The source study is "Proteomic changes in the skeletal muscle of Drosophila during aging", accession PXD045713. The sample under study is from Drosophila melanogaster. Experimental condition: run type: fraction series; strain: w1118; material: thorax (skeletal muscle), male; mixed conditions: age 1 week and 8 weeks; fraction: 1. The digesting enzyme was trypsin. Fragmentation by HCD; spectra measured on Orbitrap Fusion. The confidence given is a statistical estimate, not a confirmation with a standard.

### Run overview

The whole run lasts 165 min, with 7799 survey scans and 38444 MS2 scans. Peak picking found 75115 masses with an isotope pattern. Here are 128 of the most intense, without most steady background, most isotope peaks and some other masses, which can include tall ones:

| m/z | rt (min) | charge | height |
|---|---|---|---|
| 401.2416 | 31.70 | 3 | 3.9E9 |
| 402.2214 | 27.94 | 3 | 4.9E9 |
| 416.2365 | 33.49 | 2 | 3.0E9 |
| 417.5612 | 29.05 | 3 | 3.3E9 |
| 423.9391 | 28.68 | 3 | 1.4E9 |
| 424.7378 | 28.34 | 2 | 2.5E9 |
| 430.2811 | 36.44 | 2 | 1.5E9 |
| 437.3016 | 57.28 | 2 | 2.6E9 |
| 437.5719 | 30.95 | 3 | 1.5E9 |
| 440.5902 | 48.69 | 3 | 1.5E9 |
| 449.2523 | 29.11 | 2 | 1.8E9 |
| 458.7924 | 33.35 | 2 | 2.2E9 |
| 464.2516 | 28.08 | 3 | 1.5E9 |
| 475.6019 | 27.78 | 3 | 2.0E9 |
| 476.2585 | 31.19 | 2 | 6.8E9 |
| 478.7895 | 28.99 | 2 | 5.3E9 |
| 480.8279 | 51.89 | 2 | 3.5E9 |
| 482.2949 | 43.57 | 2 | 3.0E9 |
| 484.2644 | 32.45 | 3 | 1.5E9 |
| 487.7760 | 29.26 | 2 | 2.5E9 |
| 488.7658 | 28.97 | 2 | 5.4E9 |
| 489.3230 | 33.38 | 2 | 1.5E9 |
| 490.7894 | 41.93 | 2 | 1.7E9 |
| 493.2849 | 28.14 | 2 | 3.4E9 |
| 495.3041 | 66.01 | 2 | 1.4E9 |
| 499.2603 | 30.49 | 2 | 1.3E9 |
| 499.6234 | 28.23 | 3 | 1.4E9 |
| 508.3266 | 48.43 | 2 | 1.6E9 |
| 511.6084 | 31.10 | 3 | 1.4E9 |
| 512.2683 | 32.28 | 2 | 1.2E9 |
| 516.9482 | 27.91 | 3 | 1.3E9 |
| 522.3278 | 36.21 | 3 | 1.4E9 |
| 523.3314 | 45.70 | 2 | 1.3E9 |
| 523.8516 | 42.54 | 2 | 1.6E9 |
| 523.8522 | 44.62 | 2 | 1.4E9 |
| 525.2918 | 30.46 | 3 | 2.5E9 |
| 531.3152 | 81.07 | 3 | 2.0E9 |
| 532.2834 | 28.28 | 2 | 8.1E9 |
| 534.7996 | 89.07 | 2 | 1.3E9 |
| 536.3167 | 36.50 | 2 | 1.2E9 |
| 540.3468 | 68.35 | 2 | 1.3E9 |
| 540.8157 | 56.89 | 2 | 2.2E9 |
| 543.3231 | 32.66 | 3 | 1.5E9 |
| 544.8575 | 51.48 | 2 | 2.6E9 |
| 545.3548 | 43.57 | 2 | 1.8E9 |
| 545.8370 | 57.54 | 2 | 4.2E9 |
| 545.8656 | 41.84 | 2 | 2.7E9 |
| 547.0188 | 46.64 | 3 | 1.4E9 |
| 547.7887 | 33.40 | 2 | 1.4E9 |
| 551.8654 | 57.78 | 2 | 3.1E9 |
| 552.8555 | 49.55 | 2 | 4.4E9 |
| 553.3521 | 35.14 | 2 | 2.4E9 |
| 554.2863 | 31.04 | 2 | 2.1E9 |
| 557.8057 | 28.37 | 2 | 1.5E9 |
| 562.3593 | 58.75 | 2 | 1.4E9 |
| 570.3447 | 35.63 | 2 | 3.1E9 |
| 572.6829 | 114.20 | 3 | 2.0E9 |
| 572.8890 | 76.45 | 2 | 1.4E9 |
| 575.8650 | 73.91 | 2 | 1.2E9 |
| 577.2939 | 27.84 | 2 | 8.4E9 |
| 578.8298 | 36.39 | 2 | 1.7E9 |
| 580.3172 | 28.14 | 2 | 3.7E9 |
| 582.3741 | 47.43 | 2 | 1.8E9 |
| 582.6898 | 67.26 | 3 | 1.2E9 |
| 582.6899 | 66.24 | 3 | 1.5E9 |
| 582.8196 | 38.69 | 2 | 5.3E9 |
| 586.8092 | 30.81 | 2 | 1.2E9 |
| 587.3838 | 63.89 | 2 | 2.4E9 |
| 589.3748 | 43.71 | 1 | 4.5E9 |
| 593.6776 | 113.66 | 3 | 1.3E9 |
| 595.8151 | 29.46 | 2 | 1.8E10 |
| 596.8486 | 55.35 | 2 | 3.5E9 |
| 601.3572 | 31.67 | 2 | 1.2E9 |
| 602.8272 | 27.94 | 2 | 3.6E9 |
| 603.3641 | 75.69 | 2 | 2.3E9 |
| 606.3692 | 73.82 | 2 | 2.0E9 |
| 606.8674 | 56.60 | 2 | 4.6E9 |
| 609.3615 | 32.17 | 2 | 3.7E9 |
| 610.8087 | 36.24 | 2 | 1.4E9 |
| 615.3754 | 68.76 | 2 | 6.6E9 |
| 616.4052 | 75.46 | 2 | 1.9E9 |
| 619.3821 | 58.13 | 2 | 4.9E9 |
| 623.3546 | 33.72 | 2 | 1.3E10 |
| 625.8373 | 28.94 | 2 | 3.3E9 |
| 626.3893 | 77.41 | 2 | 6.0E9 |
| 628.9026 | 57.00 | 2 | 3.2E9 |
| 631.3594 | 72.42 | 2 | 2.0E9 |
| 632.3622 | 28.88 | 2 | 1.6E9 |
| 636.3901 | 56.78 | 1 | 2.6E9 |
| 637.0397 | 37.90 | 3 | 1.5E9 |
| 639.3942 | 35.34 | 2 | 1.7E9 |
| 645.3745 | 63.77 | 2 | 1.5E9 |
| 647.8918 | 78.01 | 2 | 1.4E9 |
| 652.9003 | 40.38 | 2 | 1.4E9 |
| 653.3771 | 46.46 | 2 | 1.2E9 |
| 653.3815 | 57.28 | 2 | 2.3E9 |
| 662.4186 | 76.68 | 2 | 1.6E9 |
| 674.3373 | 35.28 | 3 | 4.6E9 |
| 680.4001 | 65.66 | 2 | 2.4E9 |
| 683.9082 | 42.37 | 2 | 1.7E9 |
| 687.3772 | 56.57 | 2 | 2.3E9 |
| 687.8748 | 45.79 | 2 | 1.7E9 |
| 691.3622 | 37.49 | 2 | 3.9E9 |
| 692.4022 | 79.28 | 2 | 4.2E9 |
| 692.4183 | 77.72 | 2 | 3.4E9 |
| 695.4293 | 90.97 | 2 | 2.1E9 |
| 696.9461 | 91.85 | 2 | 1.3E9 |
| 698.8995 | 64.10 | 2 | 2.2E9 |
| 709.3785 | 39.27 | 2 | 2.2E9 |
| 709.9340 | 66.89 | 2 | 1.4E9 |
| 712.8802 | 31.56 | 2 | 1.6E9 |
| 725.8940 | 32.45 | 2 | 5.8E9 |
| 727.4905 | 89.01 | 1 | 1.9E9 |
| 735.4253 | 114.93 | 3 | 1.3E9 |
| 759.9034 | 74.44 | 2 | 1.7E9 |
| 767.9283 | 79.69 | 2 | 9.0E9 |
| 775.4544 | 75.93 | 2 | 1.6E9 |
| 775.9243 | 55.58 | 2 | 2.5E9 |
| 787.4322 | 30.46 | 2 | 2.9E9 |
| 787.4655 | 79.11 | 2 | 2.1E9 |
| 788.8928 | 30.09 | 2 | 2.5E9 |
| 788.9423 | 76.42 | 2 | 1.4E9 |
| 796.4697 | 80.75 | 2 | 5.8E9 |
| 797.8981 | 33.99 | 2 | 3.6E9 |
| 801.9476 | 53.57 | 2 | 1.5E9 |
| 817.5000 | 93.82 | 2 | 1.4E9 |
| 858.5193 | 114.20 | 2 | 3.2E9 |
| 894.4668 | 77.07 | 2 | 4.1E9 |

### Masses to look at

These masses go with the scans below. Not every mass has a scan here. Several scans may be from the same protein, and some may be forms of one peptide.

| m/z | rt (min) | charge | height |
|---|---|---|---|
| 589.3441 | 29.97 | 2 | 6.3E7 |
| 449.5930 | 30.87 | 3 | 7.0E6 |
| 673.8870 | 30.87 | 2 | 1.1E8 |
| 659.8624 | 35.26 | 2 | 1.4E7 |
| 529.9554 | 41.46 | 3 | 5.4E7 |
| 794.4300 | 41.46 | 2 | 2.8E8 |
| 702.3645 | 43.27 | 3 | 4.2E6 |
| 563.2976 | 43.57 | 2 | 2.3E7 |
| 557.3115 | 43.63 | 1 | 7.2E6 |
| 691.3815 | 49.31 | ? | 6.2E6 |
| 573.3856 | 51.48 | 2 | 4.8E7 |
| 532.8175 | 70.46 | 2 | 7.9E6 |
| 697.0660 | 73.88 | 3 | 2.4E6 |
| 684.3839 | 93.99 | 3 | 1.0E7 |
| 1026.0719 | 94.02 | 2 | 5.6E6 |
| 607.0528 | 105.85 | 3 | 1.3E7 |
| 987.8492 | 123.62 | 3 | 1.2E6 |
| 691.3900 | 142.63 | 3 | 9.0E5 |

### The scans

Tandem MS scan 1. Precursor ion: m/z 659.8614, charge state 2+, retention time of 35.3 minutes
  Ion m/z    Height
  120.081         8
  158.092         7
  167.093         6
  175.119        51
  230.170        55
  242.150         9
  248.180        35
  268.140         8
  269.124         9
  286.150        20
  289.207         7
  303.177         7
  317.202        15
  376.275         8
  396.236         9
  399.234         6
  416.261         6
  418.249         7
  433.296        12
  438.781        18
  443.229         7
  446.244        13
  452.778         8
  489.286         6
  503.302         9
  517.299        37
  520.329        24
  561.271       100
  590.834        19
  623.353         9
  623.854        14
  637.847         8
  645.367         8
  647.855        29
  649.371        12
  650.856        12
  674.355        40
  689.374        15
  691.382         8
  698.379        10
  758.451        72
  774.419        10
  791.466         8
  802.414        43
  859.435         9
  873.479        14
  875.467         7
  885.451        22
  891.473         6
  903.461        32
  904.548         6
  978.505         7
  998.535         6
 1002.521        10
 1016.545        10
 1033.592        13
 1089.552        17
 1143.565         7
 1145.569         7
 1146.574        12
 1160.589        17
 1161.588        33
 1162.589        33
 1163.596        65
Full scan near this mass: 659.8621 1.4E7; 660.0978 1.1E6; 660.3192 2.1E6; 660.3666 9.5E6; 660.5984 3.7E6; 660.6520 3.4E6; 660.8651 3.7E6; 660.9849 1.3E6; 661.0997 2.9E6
Ion assignments: y1 +R (175.119), y2 +Q (303.177), y3 +L (416.261), y5 +QT (645.367), y6 +L (758.451), y7 +D (873.479), y8 +E (1002.521), b1 +[+229.1629]-S (317.202), b2 +E (446.244), b3 +D (561.271), b4 +L (674.355), b5 +Q (802.414), b6 +T (903.461), b7 +L (1016.545), y1-NH3 (158.092), y2-NH3 (286.150), y3-NH3 (399.234), b6-H2O (885.451), b7-H2O (998.535), a1 (289.207), a2 (418.249), a5 (774.419), a6 (875.467), precursor-H2O^2+ (650.856), internal LQ (242.150), whole tag (230.170)
Best hit: [+229.1629]-SEDLQTLQR
Assignment confidence: 99%
Not ruled out: none
Protein: ATP-dependent RNA helicase SUV3 homolog, mitochondrial (Suv3, Q9VN03)

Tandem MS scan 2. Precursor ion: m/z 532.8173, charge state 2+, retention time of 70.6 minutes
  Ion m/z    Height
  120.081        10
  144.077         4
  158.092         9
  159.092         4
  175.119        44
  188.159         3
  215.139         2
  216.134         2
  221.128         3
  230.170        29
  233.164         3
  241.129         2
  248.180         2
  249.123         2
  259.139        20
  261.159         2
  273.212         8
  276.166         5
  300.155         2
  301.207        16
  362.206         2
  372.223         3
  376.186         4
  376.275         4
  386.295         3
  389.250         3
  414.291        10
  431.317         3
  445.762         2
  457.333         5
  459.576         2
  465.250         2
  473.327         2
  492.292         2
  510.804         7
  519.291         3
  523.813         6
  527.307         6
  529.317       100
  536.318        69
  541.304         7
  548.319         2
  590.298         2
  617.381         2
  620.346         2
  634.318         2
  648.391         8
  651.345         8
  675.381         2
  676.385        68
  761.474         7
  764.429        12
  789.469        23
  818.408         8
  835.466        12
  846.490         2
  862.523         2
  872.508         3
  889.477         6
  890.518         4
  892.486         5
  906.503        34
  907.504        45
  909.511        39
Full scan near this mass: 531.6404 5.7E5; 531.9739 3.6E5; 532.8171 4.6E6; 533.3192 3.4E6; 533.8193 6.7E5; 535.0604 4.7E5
Ion assignments: y1 +R (175.119), y2 +T (276.166), y3 +I (389.250), y4 +F (536.318), y5 +D (651.345), y6 +L (764.429), b1 +[+229.1629]-A (301.207), b2 +L (414.291), b3 +D (529.317), b4 +F (676.385), b5 +I (789.469), b6 +T (890.518), y1-NH3 (158.092), y2-NH3 (259.139), y3-NH3 (372.223), y4-NH3 (519.291), y5-NH3 (634.318), b6-H2O (872.508), a1 (273.212), a2 (386.295), a4 (648.391), a5 (761.474), a6 (862.523), precursor-H2O^2+ (523.813), internal IT (215.139), internal FI-CO (233.164), internal FI (261.159), internal FIT (362.206), internal LDF (376.186), imm(F) (120.081), whole tag (230.170)
Best hit: [+229.1629]-ALDFITR
Assignment confidence: 99%
Not ruled out: none
Protein: TEP1-F (Tep3, Q9VLY7)

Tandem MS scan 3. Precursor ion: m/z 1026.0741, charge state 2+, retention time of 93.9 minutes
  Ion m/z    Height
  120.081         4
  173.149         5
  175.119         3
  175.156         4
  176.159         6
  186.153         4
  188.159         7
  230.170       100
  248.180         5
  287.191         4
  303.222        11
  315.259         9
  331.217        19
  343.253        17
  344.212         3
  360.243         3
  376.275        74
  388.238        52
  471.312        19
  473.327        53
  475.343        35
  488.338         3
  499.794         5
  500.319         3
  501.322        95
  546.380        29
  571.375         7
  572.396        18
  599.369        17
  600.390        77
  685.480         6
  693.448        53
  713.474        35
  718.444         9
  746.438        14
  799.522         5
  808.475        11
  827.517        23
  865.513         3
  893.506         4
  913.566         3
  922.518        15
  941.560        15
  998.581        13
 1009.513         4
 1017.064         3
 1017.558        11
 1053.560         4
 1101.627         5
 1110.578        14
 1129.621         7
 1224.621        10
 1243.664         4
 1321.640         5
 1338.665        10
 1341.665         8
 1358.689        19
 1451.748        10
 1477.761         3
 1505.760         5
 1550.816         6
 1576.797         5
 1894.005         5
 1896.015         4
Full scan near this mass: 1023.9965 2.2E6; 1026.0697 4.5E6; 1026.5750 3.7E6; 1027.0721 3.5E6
Ion assignments: y1 +K[+229.1629] (376.275), y2 +V (475.343), y3 +A (546.380), y4 +F (693.448), y5 +D (808.475), y6 +N (922.518), y7 +M (1053.560), y8 +G (1110.578), y9 +N (1224.621), y10 +N (1338.665), y11 +L (1451.748), y12 +V (1550.816), b1 +[+229.1629]-T (331.217), b2 +G (388.238), b3 +I (501.322), b4 +V (600.390), b5 +L (713.474), b6 +N (827.517), b7 +N (941.560), b8 +G (998.581), b9 +M (1129.621), b10 +N (1243.664), b11 +D (1358.689), b12 +F (1505.760), b13 +A (1576.797), y10-NH3 (1321.640), b11-NH3 (1341.665), a1 (303.222), a2 (360.243), a3 (473.327), a4 (572.396), a5 (685.480), a6 (799.522), a7 (913.566), a9 (1101.627), a12 (1477.761), precursor-H2O^2+ (1017.064), precursor-NH3^2+ (1017.558), imm(F) (120.081), whole tag (230.170)
Best hit: [+229.1629]-TGIVLNNGMNDFAVK[+229.1629]
Assignment confidence: 99%
Not ruled out: none
Protein: Uncharacterized protein, isoform B (Dmel\CG4829, Q7KUX2)

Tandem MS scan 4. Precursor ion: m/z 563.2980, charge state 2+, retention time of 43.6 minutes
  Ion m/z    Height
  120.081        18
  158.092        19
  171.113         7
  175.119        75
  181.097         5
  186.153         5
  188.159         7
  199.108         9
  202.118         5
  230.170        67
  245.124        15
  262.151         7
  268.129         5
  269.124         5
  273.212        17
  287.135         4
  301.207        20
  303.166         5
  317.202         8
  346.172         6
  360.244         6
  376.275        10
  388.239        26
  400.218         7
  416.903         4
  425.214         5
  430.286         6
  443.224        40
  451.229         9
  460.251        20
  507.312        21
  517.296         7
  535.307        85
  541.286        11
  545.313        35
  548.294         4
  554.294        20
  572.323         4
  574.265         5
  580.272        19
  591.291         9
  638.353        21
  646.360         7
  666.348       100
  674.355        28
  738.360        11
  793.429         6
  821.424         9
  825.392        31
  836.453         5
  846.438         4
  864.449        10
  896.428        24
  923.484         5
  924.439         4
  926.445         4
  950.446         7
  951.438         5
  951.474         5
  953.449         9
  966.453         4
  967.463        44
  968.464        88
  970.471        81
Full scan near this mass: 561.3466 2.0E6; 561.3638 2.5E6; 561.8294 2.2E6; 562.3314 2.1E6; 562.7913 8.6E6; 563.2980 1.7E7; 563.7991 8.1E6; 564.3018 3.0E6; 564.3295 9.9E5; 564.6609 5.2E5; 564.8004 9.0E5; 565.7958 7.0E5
Ion assignments: y1 +R (175.119), y2 +S (262.151), y4 +PT (460.251), y5 +M (591.291), y6 +F (738.360), y7 +S (825.392), b1 +[+229.1629]-A (301.207), b2 +S (388.239), b3 +F (535.307), b4 +M (666.348), b6 +PT (864.449), b7 +S (951.474), y1-NH3 (158.092), y2-NH3 (245.124), y3-NH3 (346.172), y4-NH3 (443.224), y5-NH3 (574.265), b3-H2O (517.296), b6-H2O (846.438), a1 (273.212), a2 (360.244), a3 (507.312), a4 (638.353), a6 (836.453), a7 (923.484), precursor-H2O^2+ (554.294), internal PT-CO (171.113), internal PT-H2O (181.097), internal PT (199.108), imm(F) (120.081), whole tag (230.170)
Best hit: [+229.1629]-ASFMPTSR
Assignment confidence: 99%
Not ruled out: none
Protein: Protein unc-13 homolog 4B (stac, Q9VBY8)

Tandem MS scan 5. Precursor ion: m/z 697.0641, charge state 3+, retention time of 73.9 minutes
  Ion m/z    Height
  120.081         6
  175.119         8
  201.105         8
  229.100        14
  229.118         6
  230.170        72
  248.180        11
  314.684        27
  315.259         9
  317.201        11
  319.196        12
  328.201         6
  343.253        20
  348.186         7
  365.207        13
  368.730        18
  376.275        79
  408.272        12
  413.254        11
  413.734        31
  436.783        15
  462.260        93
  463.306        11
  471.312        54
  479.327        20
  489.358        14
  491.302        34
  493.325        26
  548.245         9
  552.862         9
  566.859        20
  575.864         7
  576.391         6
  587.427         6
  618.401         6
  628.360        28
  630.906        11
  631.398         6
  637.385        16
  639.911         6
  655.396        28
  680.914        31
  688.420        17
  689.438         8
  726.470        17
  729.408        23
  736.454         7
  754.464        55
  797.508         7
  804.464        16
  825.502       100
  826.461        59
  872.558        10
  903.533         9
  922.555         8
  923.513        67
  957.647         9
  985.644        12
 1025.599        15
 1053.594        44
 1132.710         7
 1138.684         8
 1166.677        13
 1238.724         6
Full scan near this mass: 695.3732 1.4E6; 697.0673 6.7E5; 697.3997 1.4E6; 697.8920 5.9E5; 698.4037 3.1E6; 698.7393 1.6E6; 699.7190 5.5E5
Ion assignments: y1 +K[+229.1629] (376.275), y2 +D (491.302), y3 +H (628.360), y3^2+ (314.684), y4 +T (729.408), y4^2+ (365.207), y5 +P (826.461), y5^2+ (413.734), y6 +P (923.513), y6^2+ (462.260), b1 +[+229.1629]-L (343.253), b2 +Q (471.312), b4 +PS (655.396), b5 +V (754.464), b6 +A (825.502), b7 +P (922.555), b8 +M (1053.594), b9 +L (1166.677), b4-H2O (637.385), b5-H2O (736.454), a1 (315.259), a5 (726.470), a6 (797.508), a8 (1025.599), a9 (1138.684), internal PM-CO (201.105), internal PM (229.100), internal PPTHD (548.245), whole tag (230.170)
Best hit: [+229.1629]-LQPSVAPMLPPTHDK[+229.1629]
Assignment confidence: 99%
Not ruled out: none
Protein: Splicing factor 3A subunit 1 (Sf3a1, Q9VEP9)

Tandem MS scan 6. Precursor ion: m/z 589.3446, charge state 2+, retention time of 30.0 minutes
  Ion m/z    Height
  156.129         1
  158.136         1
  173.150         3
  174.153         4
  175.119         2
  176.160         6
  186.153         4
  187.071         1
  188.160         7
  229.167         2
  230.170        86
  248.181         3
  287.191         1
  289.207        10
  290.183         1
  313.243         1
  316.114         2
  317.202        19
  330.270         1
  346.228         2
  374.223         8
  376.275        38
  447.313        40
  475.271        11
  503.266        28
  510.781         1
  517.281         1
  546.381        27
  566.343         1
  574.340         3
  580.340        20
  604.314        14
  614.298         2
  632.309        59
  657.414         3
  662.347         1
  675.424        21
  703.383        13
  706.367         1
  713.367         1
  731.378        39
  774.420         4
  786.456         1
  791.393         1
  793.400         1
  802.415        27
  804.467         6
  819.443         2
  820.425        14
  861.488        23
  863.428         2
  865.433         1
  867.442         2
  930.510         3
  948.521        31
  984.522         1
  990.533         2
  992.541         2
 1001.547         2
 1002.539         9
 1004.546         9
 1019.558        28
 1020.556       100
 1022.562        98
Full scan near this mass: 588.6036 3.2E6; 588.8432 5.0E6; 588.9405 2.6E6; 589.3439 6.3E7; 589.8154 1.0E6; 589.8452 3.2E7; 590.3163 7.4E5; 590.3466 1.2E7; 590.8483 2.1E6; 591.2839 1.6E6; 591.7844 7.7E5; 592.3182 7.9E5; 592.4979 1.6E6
Ion assignments: y1 +K[+229.1629] (376.275), y2 +A (447.313), y3 +V (546.381), y4 +E (675.424), y5 +E (804.467), y6 +G (861.488), b1 +[+229.1629]-S (317.202), b2 +G (374.223), b3 +E (503.266), b4 +E (632.309), b5 +V (731.378), b6 +A (802.415), y4-H2O (657.414), y5-H2O (786.456), b4-H2O (614.298), b5-H2O (713.367), a1 (289.207), a2 (346.228), a3 (475.271), a4 (604.314), a5 (703.383), a6 (774.420), precursor-H2O^2+ (580.340), internal GE (187.071), internal GEE (316.114), whole tag (230.170)
Best hit: [+229.1629]-SGEEVAK[+229.1629]
Assignment confidence: 99%
Not ruled out: none
Protein: Rab GDP dissociation inhibitor (Gdi, Q24349)

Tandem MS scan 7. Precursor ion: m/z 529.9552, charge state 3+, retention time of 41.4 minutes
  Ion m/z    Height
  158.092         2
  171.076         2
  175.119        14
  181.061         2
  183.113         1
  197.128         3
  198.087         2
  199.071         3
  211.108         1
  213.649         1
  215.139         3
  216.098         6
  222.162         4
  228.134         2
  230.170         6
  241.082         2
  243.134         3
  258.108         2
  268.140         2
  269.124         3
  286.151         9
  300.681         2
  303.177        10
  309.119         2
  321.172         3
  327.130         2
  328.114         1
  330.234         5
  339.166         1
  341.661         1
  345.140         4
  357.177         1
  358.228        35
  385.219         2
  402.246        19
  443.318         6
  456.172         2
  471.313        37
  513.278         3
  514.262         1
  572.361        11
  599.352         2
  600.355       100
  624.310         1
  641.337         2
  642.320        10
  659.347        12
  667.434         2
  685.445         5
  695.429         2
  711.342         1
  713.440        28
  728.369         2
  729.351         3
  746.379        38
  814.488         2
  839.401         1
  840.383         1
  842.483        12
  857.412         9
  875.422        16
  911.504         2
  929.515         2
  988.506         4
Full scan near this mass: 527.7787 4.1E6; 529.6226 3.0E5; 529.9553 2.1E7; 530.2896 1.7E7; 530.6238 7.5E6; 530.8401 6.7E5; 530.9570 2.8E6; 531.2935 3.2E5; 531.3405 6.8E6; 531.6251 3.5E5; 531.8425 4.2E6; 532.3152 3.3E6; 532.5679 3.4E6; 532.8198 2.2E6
Ion assignments: y1 +R (175.119), y2 +Q (303.177), y3 +V (402.246), y5 +QE (659.347), y6 +S (746.379), y7 +E (875.422), y8 +I (988.506), b1 +[+229.1629]-Q (358.228), b2 +I (471.313), b3 +E (600.355), b4 +I (713.440), b5 +E (842.483), b6 +S (929.515), y1-NH3 (158.092), y2-NH3 (286.151), y3-NH3 (385.219), y4-H2O (513.278), y4-NH3 (514.262), y5-H2O (641.337), y5-NH3 (642.320), y5-H2O^2+ (321.172), y6-H2O (728.369), y6-NH3 (729.351), y7-H2O (857.412), b4-H2O (695.429), b6-H2O (911.504), a1 (330.234), a2 (443.318), a3 (572.361), a4 (685.445), a5 (814.488), internal SQ-H2O (198.087), internal IE-CO (215.139), internal SQ (216.098), internal VQ (228.134), internal IE (243.134), internal QE (258.108), internal ESQ-H2O (327.130), internal QEV-H2O (339.166), internal ESQ (345.140), internal QEV (357.177), whole tag (230.170)
Best hit: [+229.1629]-QIEIESQEVQR
Assignment confidence: 99%
Not ruled out: none
Protein: Flotillin-2 (Flo2, O61492)

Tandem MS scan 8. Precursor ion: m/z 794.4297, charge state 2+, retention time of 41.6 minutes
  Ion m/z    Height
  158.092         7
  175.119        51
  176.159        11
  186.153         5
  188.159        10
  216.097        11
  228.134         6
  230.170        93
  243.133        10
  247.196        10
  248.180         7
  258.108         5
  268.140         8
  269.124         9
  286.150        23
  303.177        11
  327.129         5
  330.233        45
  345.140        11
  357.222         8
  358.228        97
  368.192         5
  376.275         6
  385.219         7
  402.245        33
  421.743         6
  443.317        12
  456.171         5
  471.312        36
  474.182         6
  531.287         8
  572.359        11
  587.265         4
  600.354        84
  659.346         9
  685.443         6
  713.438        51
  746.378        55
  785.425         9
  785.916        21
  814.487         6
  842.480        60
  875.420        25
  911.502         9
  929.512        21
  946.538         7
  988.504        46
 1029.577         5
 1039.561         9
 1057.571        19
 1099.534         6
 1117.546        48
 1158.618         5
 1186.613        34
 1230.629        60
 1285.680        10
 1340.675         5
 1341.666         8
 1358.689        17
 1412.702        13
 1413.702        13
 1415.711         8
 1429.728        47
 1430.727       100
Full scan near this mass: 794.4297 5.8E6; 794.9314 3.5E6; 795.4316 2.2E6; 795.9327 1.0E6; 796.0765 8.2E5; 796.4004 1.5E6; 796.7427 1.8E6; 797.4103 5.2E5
Same neutral mass as scan 7, at another charge and at about the same time. Recurring here: scan 7's b6, y1, y2, y3, y5, y6, y7 and y8.
Ion assignments: y1 +R (175.119), y2 +Q (303.177), y3 +V (402.245), y4 +E (531.287), y5 +Q (659.346), y6 +S (746.378), y7 +E (875.420), y8 +I (988.504), y9 +E (1117.546), y10 +I (1230.629), b1 +[+229.1629]-Q (358.228), b2 +I (471.312), b3 +E (600.354), b4 +I (713.438), b5 +E (842.480), b6 +S (929.512), b7 +Q (1057.571), b8 +E (1186.613), b9 +V (1285.680), y1-NH3 (158.092), y2-NH3 (286.150), y3-NH3 (385.219), y9-H2O (1099.534), b6-H2O (911.502), b7-H2O (1039.561), a1 (330.233), a2 (443.317), a3 (572.359), a4 (685.443), a5 (814.487), a7 (1029.577), a8 (1158.618), precursor-H2O^2+ (785.425), precursor-NH3^2+ (785.916), internal SQ (216.097), internal VQ (228.134), internal IE (243.133), internal QE (258.108), internal ESQ-H2O (327.129), internal ESQ (345.140), internal ESQE (474.182), whole tag (230.170)
Best hit: [+229.1629]-QIEIESQEVQR
Assignment confidence: 99%
Not ruled out: none
Protein: Flotillin-2 (Flo2, O61492)

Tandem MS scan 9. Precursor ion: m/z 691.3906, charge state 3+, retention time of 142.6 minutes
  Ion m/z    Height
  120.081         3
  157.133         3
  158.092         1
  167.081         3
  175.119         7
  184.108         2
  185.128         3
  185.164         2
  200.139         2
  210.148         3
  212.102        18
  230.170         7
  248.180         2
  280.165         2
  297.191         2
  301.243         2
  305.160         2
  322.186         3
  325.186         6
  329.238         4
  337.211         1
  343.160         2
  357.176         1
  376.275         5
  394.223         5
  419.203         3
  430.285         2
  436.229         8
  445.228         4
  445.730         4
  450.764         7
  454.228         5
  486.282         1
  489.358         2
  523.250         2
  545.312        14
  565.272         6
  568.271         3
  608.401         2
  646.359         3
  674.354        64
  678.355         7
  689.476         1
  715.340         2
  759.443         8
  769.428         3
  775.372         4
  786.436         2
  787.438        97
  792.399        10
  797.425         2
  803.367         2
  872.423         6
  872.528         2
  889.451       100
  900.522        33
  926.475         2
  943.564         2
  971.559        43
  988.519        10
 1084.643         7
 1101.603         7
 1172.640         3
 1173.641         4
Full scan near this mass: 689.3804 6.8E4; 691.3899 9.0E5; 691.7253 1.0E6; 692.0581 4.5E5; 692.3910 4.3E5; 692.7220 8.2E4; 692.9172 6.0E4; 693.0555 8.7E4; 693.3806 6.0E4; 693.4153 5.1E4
Ion assignments: y1 +R (175.119), y2 +F (322.186), y3 +N (436.229), y4 +E (565.272), y5 +I (678.355), y6 +N (792.399), y7 +P (889.451), y7^2+ (445.228), y8 +V (988.519), y9 +L (1101.603), y10 +A (1172.640), b1 +[+229.1629]-V (329.238), b2 +T (430.285), b3 +D (545.312), b4 +E (674.354), b5 +I (787.438), b6 +L (900.522), b7 +A (971.559), b8 +L (1084.643), y1-NH3 (158.092), y2-NH3 (305.160), y3-NH3 (419.203), y6-NH3 (775.372), y7-NH3 (872.423), b5-H2O (769.428), a1 (301.243), a4 (646.359), a5 (759.443), a6 (872.528), a7 (943.564), internal LA-CO (157.133), internal PN-CO (184.108), internal LA (185.128), internal PN (212.102), internal PNI (325.186), internal NIE (357.176), internal PNIE (454.228), internal PNIEN (568.271), internal PNIENF (715.340), imm(F) (120.081), whole tag (230.170), y10 M+1 (1173.641)
Best hit: [+229.1629]-VTDEILALVPNIENFR
Assignment confidence: 99%
Not ruled out: none
Protein: polynucleotide adenylyltransferase (hrg, A0A0B4KG96)

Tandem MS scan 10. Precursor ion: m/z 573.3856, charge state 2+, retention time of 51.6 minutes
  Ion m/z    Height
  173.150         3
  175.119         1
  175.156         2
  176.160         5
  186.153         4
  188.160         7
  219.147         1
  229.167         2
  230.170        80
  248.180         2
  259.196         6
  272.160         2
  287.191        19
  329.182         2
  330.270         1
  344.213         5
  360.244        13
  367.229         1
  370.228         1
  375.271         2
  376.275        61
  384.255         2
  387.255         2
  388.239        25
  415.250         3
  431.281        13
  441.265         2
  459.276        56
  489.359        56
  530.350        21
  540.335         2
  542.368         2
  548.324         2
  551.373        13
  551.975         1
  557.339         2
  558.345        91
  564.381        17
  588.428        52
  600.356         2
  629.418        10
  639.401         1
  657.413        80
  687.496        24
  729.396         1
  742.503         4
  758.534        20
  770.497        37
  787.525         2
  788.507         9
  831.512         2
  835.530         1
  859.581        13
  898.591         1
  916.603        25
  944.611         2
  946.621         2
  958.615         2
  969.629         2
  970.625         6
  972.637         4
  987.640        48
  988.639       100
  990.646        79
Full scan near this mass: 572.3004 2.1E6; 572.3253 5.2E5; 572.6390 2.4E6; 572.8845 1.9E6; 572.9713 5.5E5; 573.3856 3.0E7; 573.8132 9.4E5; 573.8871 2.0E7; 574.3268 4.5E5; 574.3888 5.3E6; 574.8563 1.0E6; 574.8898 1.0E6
Ion assignments: y1 +K[+229.1629] (376.275), y2 +L (489.359), y3 +V (588.428), y4 +V (687.496), y5 +A (758.534), y6 +T (859.581), b1 +[+229.1629]-G (287.191), b2 +T (388.239), b3 +A (459.276), b4 +V (558.345), b5 +V (657.413), b6 +L (770.497), b2-H2O (370.228), b3-H2O (441.265), b4-H2O (540.335), b5-H2O (639.401), a1 (259.196), a2 (360.244), a3 (431.281), a4 (530.350), a5 (629.418), a6 (742.503), precursor-H2O^2+ (564.381), internal TAV (272.160), whole tag (230.170)
Best hit: [+229.1629]-GTAVVLK[+229.1629]
Assignment confidence: 99%
Not ruled out: none
Protein: NECAP-like protein CG9132 (CG9132, Q9VXB0)

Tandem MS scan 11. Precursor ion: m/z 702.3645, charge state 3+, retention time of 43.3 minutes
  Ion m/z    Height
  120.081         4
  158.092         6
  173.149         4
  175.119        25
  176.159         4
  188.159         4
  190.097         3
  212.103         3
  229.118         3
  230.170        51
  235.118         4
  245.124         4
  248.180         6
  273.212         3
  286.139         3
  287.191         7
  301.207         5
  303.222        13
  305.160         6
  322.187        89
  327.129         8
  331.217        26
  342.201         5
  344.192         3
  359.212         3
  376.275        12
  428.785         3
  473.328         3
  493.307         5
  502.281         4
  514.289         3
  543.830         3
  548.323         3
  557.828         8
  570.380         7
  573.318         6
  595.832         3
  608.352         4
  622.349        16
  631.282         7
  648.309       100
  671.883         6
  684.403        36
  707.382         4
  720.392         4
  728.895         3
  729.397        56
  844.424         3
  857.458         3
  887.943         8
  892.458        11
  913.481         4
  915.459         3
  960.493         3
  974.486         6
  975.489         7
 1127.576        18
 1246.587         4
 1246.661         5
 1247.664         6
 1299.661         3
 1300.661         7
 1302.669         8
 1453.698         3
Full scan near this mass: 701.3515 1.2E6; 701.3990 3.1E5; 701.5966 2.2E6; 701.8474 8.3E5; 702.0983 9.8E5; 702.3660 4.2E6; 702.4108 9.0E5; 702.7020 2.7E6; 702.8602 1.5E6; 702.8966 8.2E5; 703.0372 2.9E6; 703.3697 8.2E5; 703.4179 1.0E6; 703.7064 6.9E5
Ion assignments: y1 +R (175.119), y2 +F (322.187), y5 +PND (648.309), y13^2+ (887.943), b1 +[+229.1629]-T (331.217), b4^2+ +PAK[+229.1629] (428.785), b5^2+ +E (493.307), b6^2+ +E (557.828), b7^2+ +E (622.349), b8^2+ +V (671.883), b9^2+ +D (729.397), b12^2+ +PND (892.458), y1-NH3 (158.092), y2-NH3 (305.160), y5-NH3 (631.282), b9-H2O^2+ (720.392), a1 (303.222), internal PN (212.103), internal EV (229.118), internal DPN (327.129), internal PAK[+229.1629]EEE (913.481), imm(F) (120.081), whole tag (230.170)
Best hit: [+229.1629]-TPAK[+229.1629]EEEVDPNDFR
Assignment confidence: 99%
Not ruled out: none
Protein: Modifier of mdg4 (mod(mdg4), Q86B87)

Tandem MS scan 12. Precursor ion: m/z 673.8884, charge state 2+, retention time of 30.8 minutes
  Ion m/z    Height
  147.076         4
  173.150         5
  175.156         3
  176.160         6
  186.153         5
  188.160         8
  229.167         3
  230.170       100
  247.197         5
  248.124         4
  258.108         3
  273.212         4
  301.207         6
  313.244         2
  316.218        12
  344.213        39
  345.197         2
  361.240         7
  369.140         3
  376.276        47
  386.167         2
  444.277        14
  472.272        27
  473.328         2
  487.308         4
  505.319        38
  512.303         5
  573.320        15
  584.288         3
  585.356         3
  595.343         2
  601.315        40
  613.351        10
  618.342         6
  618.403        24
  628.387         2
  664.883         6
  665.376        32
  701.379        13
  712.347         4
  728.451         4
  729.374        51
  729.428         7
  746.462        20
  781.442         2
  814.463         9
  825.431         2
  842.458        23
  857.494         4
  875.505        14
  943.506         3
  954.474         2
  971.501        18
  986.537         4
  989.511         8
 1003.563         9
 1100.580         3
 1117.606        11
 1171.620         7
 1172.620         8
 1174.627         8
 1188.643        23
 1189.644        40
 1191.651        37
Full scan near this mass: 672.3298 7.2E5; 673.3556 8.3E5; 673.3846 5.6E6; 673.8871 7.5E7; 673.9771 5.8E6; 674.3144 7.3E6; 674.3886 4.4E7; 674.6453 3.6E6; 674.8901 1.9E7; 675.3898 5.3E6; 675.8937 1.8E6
Ion assignments: y1 +K[+229.1629] (376.276), y2 +E (505.319), y3 +I (618.403), y4 +Q (746.462), y5 +E (875.505), y6 +Q (1003.563), b1 +[+229.1629]-N (344.213), b2 +Q (472.272), b3 +E (601.315), b4 +Q (729.374), b5 +I (842.458), b6 +E (971.501), y2-H2O (487.308), y4-H2O (728.451), y4-NH3 (729.428), y5-H2O (857.494), y6-NH3 (986.537), b3-NH3 (584.288), b4-NH3 (712.347), b5-NH3 (825.431), b6-NH3 (954.474), a1 (316.218), a2 (444.277), a3 (573.320), a4 (701.379), a5 (814.463), a6 (943.506), precursor-H2O^2+ (664.883), precursor-NH3^2+ (665.376), internal QE (258.108), internal QEQ (386.167), whole tag (230.170)
Best hit: [+229.1629]-NQEQIEK[+229.1629]
Assignment confidence: 99%
Not ruled out: none
Protein: NECAP-like protein CG9132 (CG9132, Q9VXB0)

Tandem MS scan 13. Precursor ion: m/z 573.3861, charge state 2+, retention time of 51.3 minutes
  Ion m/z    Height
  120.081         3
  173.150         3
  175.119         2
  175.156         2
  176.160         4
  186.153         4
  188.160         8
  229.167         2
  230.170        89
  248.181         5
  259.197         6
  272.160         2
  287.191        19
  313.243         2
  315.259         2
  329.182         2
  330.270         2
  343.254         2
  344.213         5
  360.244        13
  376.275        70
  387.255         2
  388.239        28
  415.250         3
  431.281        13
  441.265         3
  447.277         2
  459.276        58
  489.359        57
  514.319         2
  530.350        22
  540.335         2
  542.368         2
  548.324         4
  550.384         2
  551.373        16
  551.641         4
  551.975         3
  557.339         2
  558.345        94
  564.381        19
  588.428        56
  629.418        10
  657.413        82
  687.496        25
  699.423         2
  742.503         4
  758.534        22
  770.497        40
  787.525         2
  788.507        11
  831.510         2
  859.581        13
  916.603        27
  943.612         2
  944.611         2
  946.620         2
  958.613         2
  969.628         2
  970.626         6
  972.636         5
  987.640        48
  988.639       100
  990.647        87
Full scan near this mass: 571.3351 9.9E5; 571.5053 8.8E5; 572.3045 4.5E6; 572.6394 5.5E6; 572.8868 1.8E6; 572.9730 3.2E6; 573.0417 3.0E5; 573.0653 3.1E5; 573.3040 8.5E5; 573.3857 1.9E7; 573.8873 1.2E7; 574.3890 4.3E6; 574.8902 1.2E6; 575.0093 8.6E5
Same precursor as scan 10 and at about the same time. The peaks in common include that scan's b5, b6, y1, y2, y3, y4, y5 and y6.
Ion assignments: y1 +K[+229.1629] (376.275), y2 +L (489.359), y3 +V (588.428), y4 +V (687.496), y5 +A (758.534), y6 +T (859.581), b1 +[+229.1629]-G (287.191), b2 +T (388.239), b3 +A (459.276), b4 +V (558.345), b5 +V (657.413), b6 +L (770.497), b3-H2O (441.265), b4-H2O (540.335), a1 (259.197), a2 (360.244), a3 (431.281), a4 (530.350), a5 (629.418), a6 (742.503), precursor-H2O^2+ (564.381), internal TAV (272.160), whole tag (230.170)
Best hit: [+229.1629]-GTAVVLK[+229.1629]
Assignment confidence: 99%
Not ruled out: none
Protein: NECAP-like protein CG9132 (CG9132, Q9VXB0)

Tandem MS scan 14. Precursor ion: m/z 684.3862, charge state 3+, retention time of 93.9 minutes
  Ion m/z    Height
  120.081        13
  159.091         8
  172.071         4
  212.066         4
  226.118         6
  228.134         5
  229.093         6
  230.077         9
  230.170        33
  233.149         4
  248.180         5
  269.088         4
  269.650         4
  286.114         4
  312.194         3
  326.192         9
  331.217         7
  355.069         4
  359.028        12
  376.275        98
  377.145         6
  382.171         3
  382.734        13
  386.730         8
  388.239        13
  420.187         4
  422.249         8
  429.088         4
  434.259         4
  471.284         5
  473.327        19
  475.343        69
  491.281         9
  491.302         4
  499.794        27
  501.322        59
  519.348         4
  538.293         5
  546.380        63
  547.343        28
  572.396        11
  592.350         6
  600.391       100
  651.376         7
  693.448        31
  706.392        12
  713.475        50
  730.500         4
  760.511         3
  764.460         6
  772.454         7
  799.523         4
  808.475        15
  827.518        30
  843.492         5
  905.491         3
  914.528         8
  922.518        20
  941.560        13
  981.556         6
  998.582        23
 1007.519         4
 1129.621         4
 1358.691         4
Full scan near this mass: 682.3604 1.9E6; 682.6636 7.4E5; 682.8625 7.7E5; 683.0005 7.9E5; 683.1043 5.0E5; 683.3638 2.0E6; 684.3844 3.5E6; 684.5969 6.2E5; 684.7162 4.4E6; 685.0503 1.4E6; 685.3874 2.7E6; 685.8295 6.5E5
The same neutral mass as scan 3, at another charge and at about the same time. Shared peaks include that scan's b9, b11, y1, y2, y3, y4, y5 and y6.
Ion assignments: y1 +K[+229.1629] (376.275), y2 +V (475.343), y3 +A (546.380), y4 +F (693.448), y5 +D (808.475), y6 +N (922.518), b1 +[+229.1629]-T (331.217), b2 +G (388.239), b3 +I (501.322), b4 +V (600.391), b5 +L (713.475), b6 +N (827.518), b7 +N (941.560), b8 +G (998.582), b9 +M (1129.621), b11 +ND (1358.691), y6-NH3 (905.491), b8-NH3 (981.556), a3 (473.327), a4 (572.396), a6 (799.523), internal NG (172.071), internal LN (228.134), internal NN (229.093), internal ND (230.077), internal NNG (286.114), internal NDF (377.145), imm(F) (120.081), whole tag (230.170)
Best hit: [+229.1629]-TGIVLNNGMNDFAVK[+229.1629]
Assignment confidence: 99%
Not ruled out: none
Protein: Uncharacterized protein, isoform B (Dmel\CG4829, Q7KUX2)

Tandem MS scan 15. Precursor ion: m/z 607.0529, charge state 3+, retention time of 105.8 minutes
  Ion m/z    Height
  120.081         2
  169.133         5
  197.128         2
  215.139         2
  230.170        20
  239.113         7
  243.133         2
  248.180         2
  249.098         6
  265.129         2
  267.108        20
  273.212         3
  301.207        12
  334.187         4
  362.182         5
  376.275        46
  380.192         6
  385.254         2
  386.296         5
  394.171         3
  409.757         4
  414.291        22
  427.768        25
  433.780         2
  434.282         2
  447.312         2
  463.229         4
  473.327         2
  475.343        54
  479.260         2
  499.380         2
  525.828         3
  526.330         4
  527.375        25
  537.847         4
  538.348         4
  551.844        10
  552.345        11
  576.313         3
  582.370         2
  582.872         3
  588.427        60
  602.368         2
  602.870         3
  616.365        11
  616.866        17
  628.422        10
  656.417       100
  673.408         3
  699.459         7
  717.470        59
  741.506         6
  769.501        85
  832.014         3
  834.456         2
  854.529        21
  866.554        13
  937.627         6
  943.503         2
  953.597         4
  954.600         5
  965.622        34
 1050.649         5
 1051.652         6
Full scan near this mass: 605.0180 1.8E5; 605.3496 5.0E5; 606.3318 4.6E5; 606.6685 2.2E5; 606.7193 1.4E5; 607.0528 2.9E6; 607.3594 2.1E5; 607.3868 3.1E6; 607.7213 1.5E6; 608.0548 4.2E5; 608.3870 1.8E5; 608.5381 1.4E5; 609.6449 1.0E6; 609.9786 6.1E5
Ion assignments: y1 +K[+229.1629] (376.275), y2 +V (475.343), y3 +I (588.427), y4 +E (717.470), y5 +H (854.529), y5^2+ (427.768), y6 +V (953.597), y7 +P (1050.649), y7^2+ (525.828), y8^2+ +L (582.370), b1 +[+229.1629]-A (301.207), b2 +I (414.291), b3 +L (527.375), b4 +E (656.417), b5 +L (769.501), b6 +P (866.554), b7 +V (965.622), b8^2+ +H (551.844), b9^2+ +E (616.365), y4-H2O (699.459), a1 (273.212), a2 (386.296), a3 (499.380), a4 (628.422), a5 (741.506), a7 (937.627), internal PV-CO (169.133), internal PV (197.128), internal LE-CO (215.139), internal HE-CO (239.113), internal LE (243.133), internal HE-H2O (249.098), internal HE (267.108), internal PVH (334.187), internal HEI-H2O (362.182), internal HEI (380.192), internal PVHE (463.229), internal VHEI (479.260), internal PVHEI (576.313), whole tag (230.170), y7^2+ M+1 (526.330), b8^2+ M+1 (552.345), y8^2+ M+1 (582.872), y6 M+1 (954.600), y7 M+1 (1051.652)
Best hit: [+229.1629]-AILELPVHEIVK[+229.1629]
Assignment confidence: 99%
Not ruled out: none
Protein: E3 ubiquitin-protein ligase RNF181 homolog (CG7694, Q9VE61)

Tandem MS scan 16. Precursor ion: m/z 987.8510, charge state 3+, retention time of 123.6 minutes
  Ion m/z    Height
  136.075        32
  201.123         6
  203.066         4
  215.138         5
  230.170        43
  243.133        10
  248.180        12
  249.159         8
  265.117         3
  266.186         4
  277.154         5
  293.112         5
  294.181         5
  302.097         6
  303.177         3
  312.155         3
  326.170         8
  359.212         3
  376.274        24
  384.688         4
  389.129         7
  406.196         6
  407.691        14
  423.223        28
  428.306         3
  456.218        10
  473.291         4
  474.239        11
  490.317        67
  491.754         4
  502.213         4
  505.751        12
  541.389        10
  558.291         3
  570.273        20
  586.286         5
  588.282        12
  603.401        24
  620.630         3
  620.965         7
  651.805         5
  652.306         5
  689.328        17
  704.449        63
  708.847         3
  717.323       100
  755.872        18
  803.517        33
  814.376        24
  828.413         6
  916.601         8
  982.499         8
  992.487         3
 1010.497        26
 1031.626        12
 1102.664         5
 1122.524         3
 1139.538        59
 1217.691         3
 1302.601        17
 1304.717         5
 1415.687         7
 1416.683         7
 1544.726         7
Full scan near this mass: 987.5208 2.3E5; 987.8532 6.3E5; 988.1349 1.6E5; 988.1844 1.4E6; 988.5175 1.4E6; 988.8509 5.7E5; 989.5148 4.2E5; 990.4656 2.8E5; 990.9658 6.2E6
Ion assignments: y1 +K[+229.1629] (376.274), y2 +N (490.317), y3 +I (603.401), y4 +T (704.449), y5 +V (803.517), y6 +L (916.601), y7 +D (1031.626), y8 +A (1102.664), y9 +D (1217.691), y10 +S (1304.717), b1 +[+229.1629]-E (359.212), b2 +D (474.239), b3 +N (588.282), b4 +E (717.323), b5 +P (814.376), b7 +PV (1010.497), b8 +E (1139.538), b9 +Y (1302.601), b10 +L (1415.687), b11 +E (1544.726), y2-NH3 (473.291), b3-H2O (570.273), b7-H2O (992.487), a4 (689.328), a7 (982.499), internal LS (201.123), internal SD (203.066), internal TI (215.138), internal LE (243.133), internal YL-CO (249.159), internal EY-CO (265.117), internal YL (277.154), internal EY (293.112), internal PPV (294.181), internal DAD (302.097), internal PVE (326.170), internal SDAD (389.129), internal EYL (406.196), internal EPPV (423.223), internal PPVEY (586.286), imm(Y) (136.075), whole tag (230.170), b10 M+1 (1416.683)
Best hit: [+229.1629]-EDNEPPVEYLELSDADLVTINK[+229.1629]
Assignment confidence: 99%
Not ruled out: none
Protein: Rab3 GTPase-activating protein non-catalytic subunit (Rab3-GAP, Q9VKB9)

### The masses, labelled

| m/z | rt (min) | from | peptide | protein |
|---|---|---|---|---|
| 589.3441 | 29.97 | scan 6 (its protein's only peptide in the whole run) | [+229.1629]-SGEEVAK[+229.1629] | Gdi (rests on one peptide) |
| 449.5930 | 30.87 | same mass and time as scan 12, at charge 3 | [+229.1629]-NQEQIEK[+229.1629] | CG9132 |
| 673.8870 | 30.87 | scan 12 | [+229.1629]-NQEQIEK[+229.1629] | CG9132 |
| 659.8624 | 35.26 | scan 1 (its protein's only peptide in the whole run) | [+229.1629]-SEDLQTLQR | Suv3 (rests on one peptide) |
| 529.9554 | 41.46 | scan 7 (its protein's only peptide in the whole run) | [+229.1629]-QIEIESQEVQR | Flo2 (rests on one peptide) |
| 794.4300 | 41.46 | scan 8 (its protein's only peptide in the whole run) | [+229.1629]-QIEIESQEVQR | Flo2 (rests on one peptide) |
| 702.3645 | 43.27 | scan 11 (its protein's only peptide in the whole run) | [+229.1629]-TPAK[+229.1629]EEEVDPNDFR | mod(mdg4) (rests on one peptide) |
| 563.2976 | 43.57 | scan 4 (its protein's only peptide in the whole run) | [+229.1629]-ASFMPTSR | stac (rests on one peptide) |
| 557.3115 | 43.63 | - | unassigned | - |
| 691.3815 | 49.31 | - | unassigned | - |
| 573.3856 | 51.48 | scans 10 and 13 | [+229.1629]-GTAVVLK[+229.1629] | CG9132 |
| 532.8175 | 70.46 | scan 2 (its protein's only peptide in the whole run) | [+229.1629]-ALDFITR | Tep3 (rests on one peptide) |
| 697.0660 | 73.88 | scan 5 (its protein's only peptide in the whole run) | [+229.1629]-LQPSVAPMLPPTHDK[+229.1629] | Sf3a1 (rests on one peptide) |
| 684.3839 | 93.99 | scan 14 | [+229.1629]-TGIVLNNGMNDFAVK[+229.1629] | Uncharacterized protein, isoform B (Q7KUX2) |
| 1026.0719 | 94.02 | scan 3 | [+229.1629]-TGIVLNNGMNDFAVK[+229.1629] | Uncharacterized protein, isoform B (Q7KUX2) |
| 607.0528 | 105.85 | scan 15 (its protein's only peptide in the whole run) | [+229.1629]-AILELPVHEIVK[+229.1629] | CG7694 (rests on one peptide) |
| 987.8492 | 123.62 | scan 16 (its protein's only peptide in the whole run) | [+229.1629]-EDNEPPVEYLELSDADLVTINK[+229.1629] | Rab3-GAP (rests on one peptide) |
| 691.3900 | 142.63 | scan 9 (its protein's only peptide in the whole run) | [+229.1629]-VTDEILALVPNIENFR | hrg (rests on one peptide) |

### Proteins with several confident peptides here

- Scans 10, 12 and 13: 2 peptides of NECAP-like protein CG9132 (CG9132, Q9VXB0). These scans cover residues 49-55 and 128-134 of its 246 residues.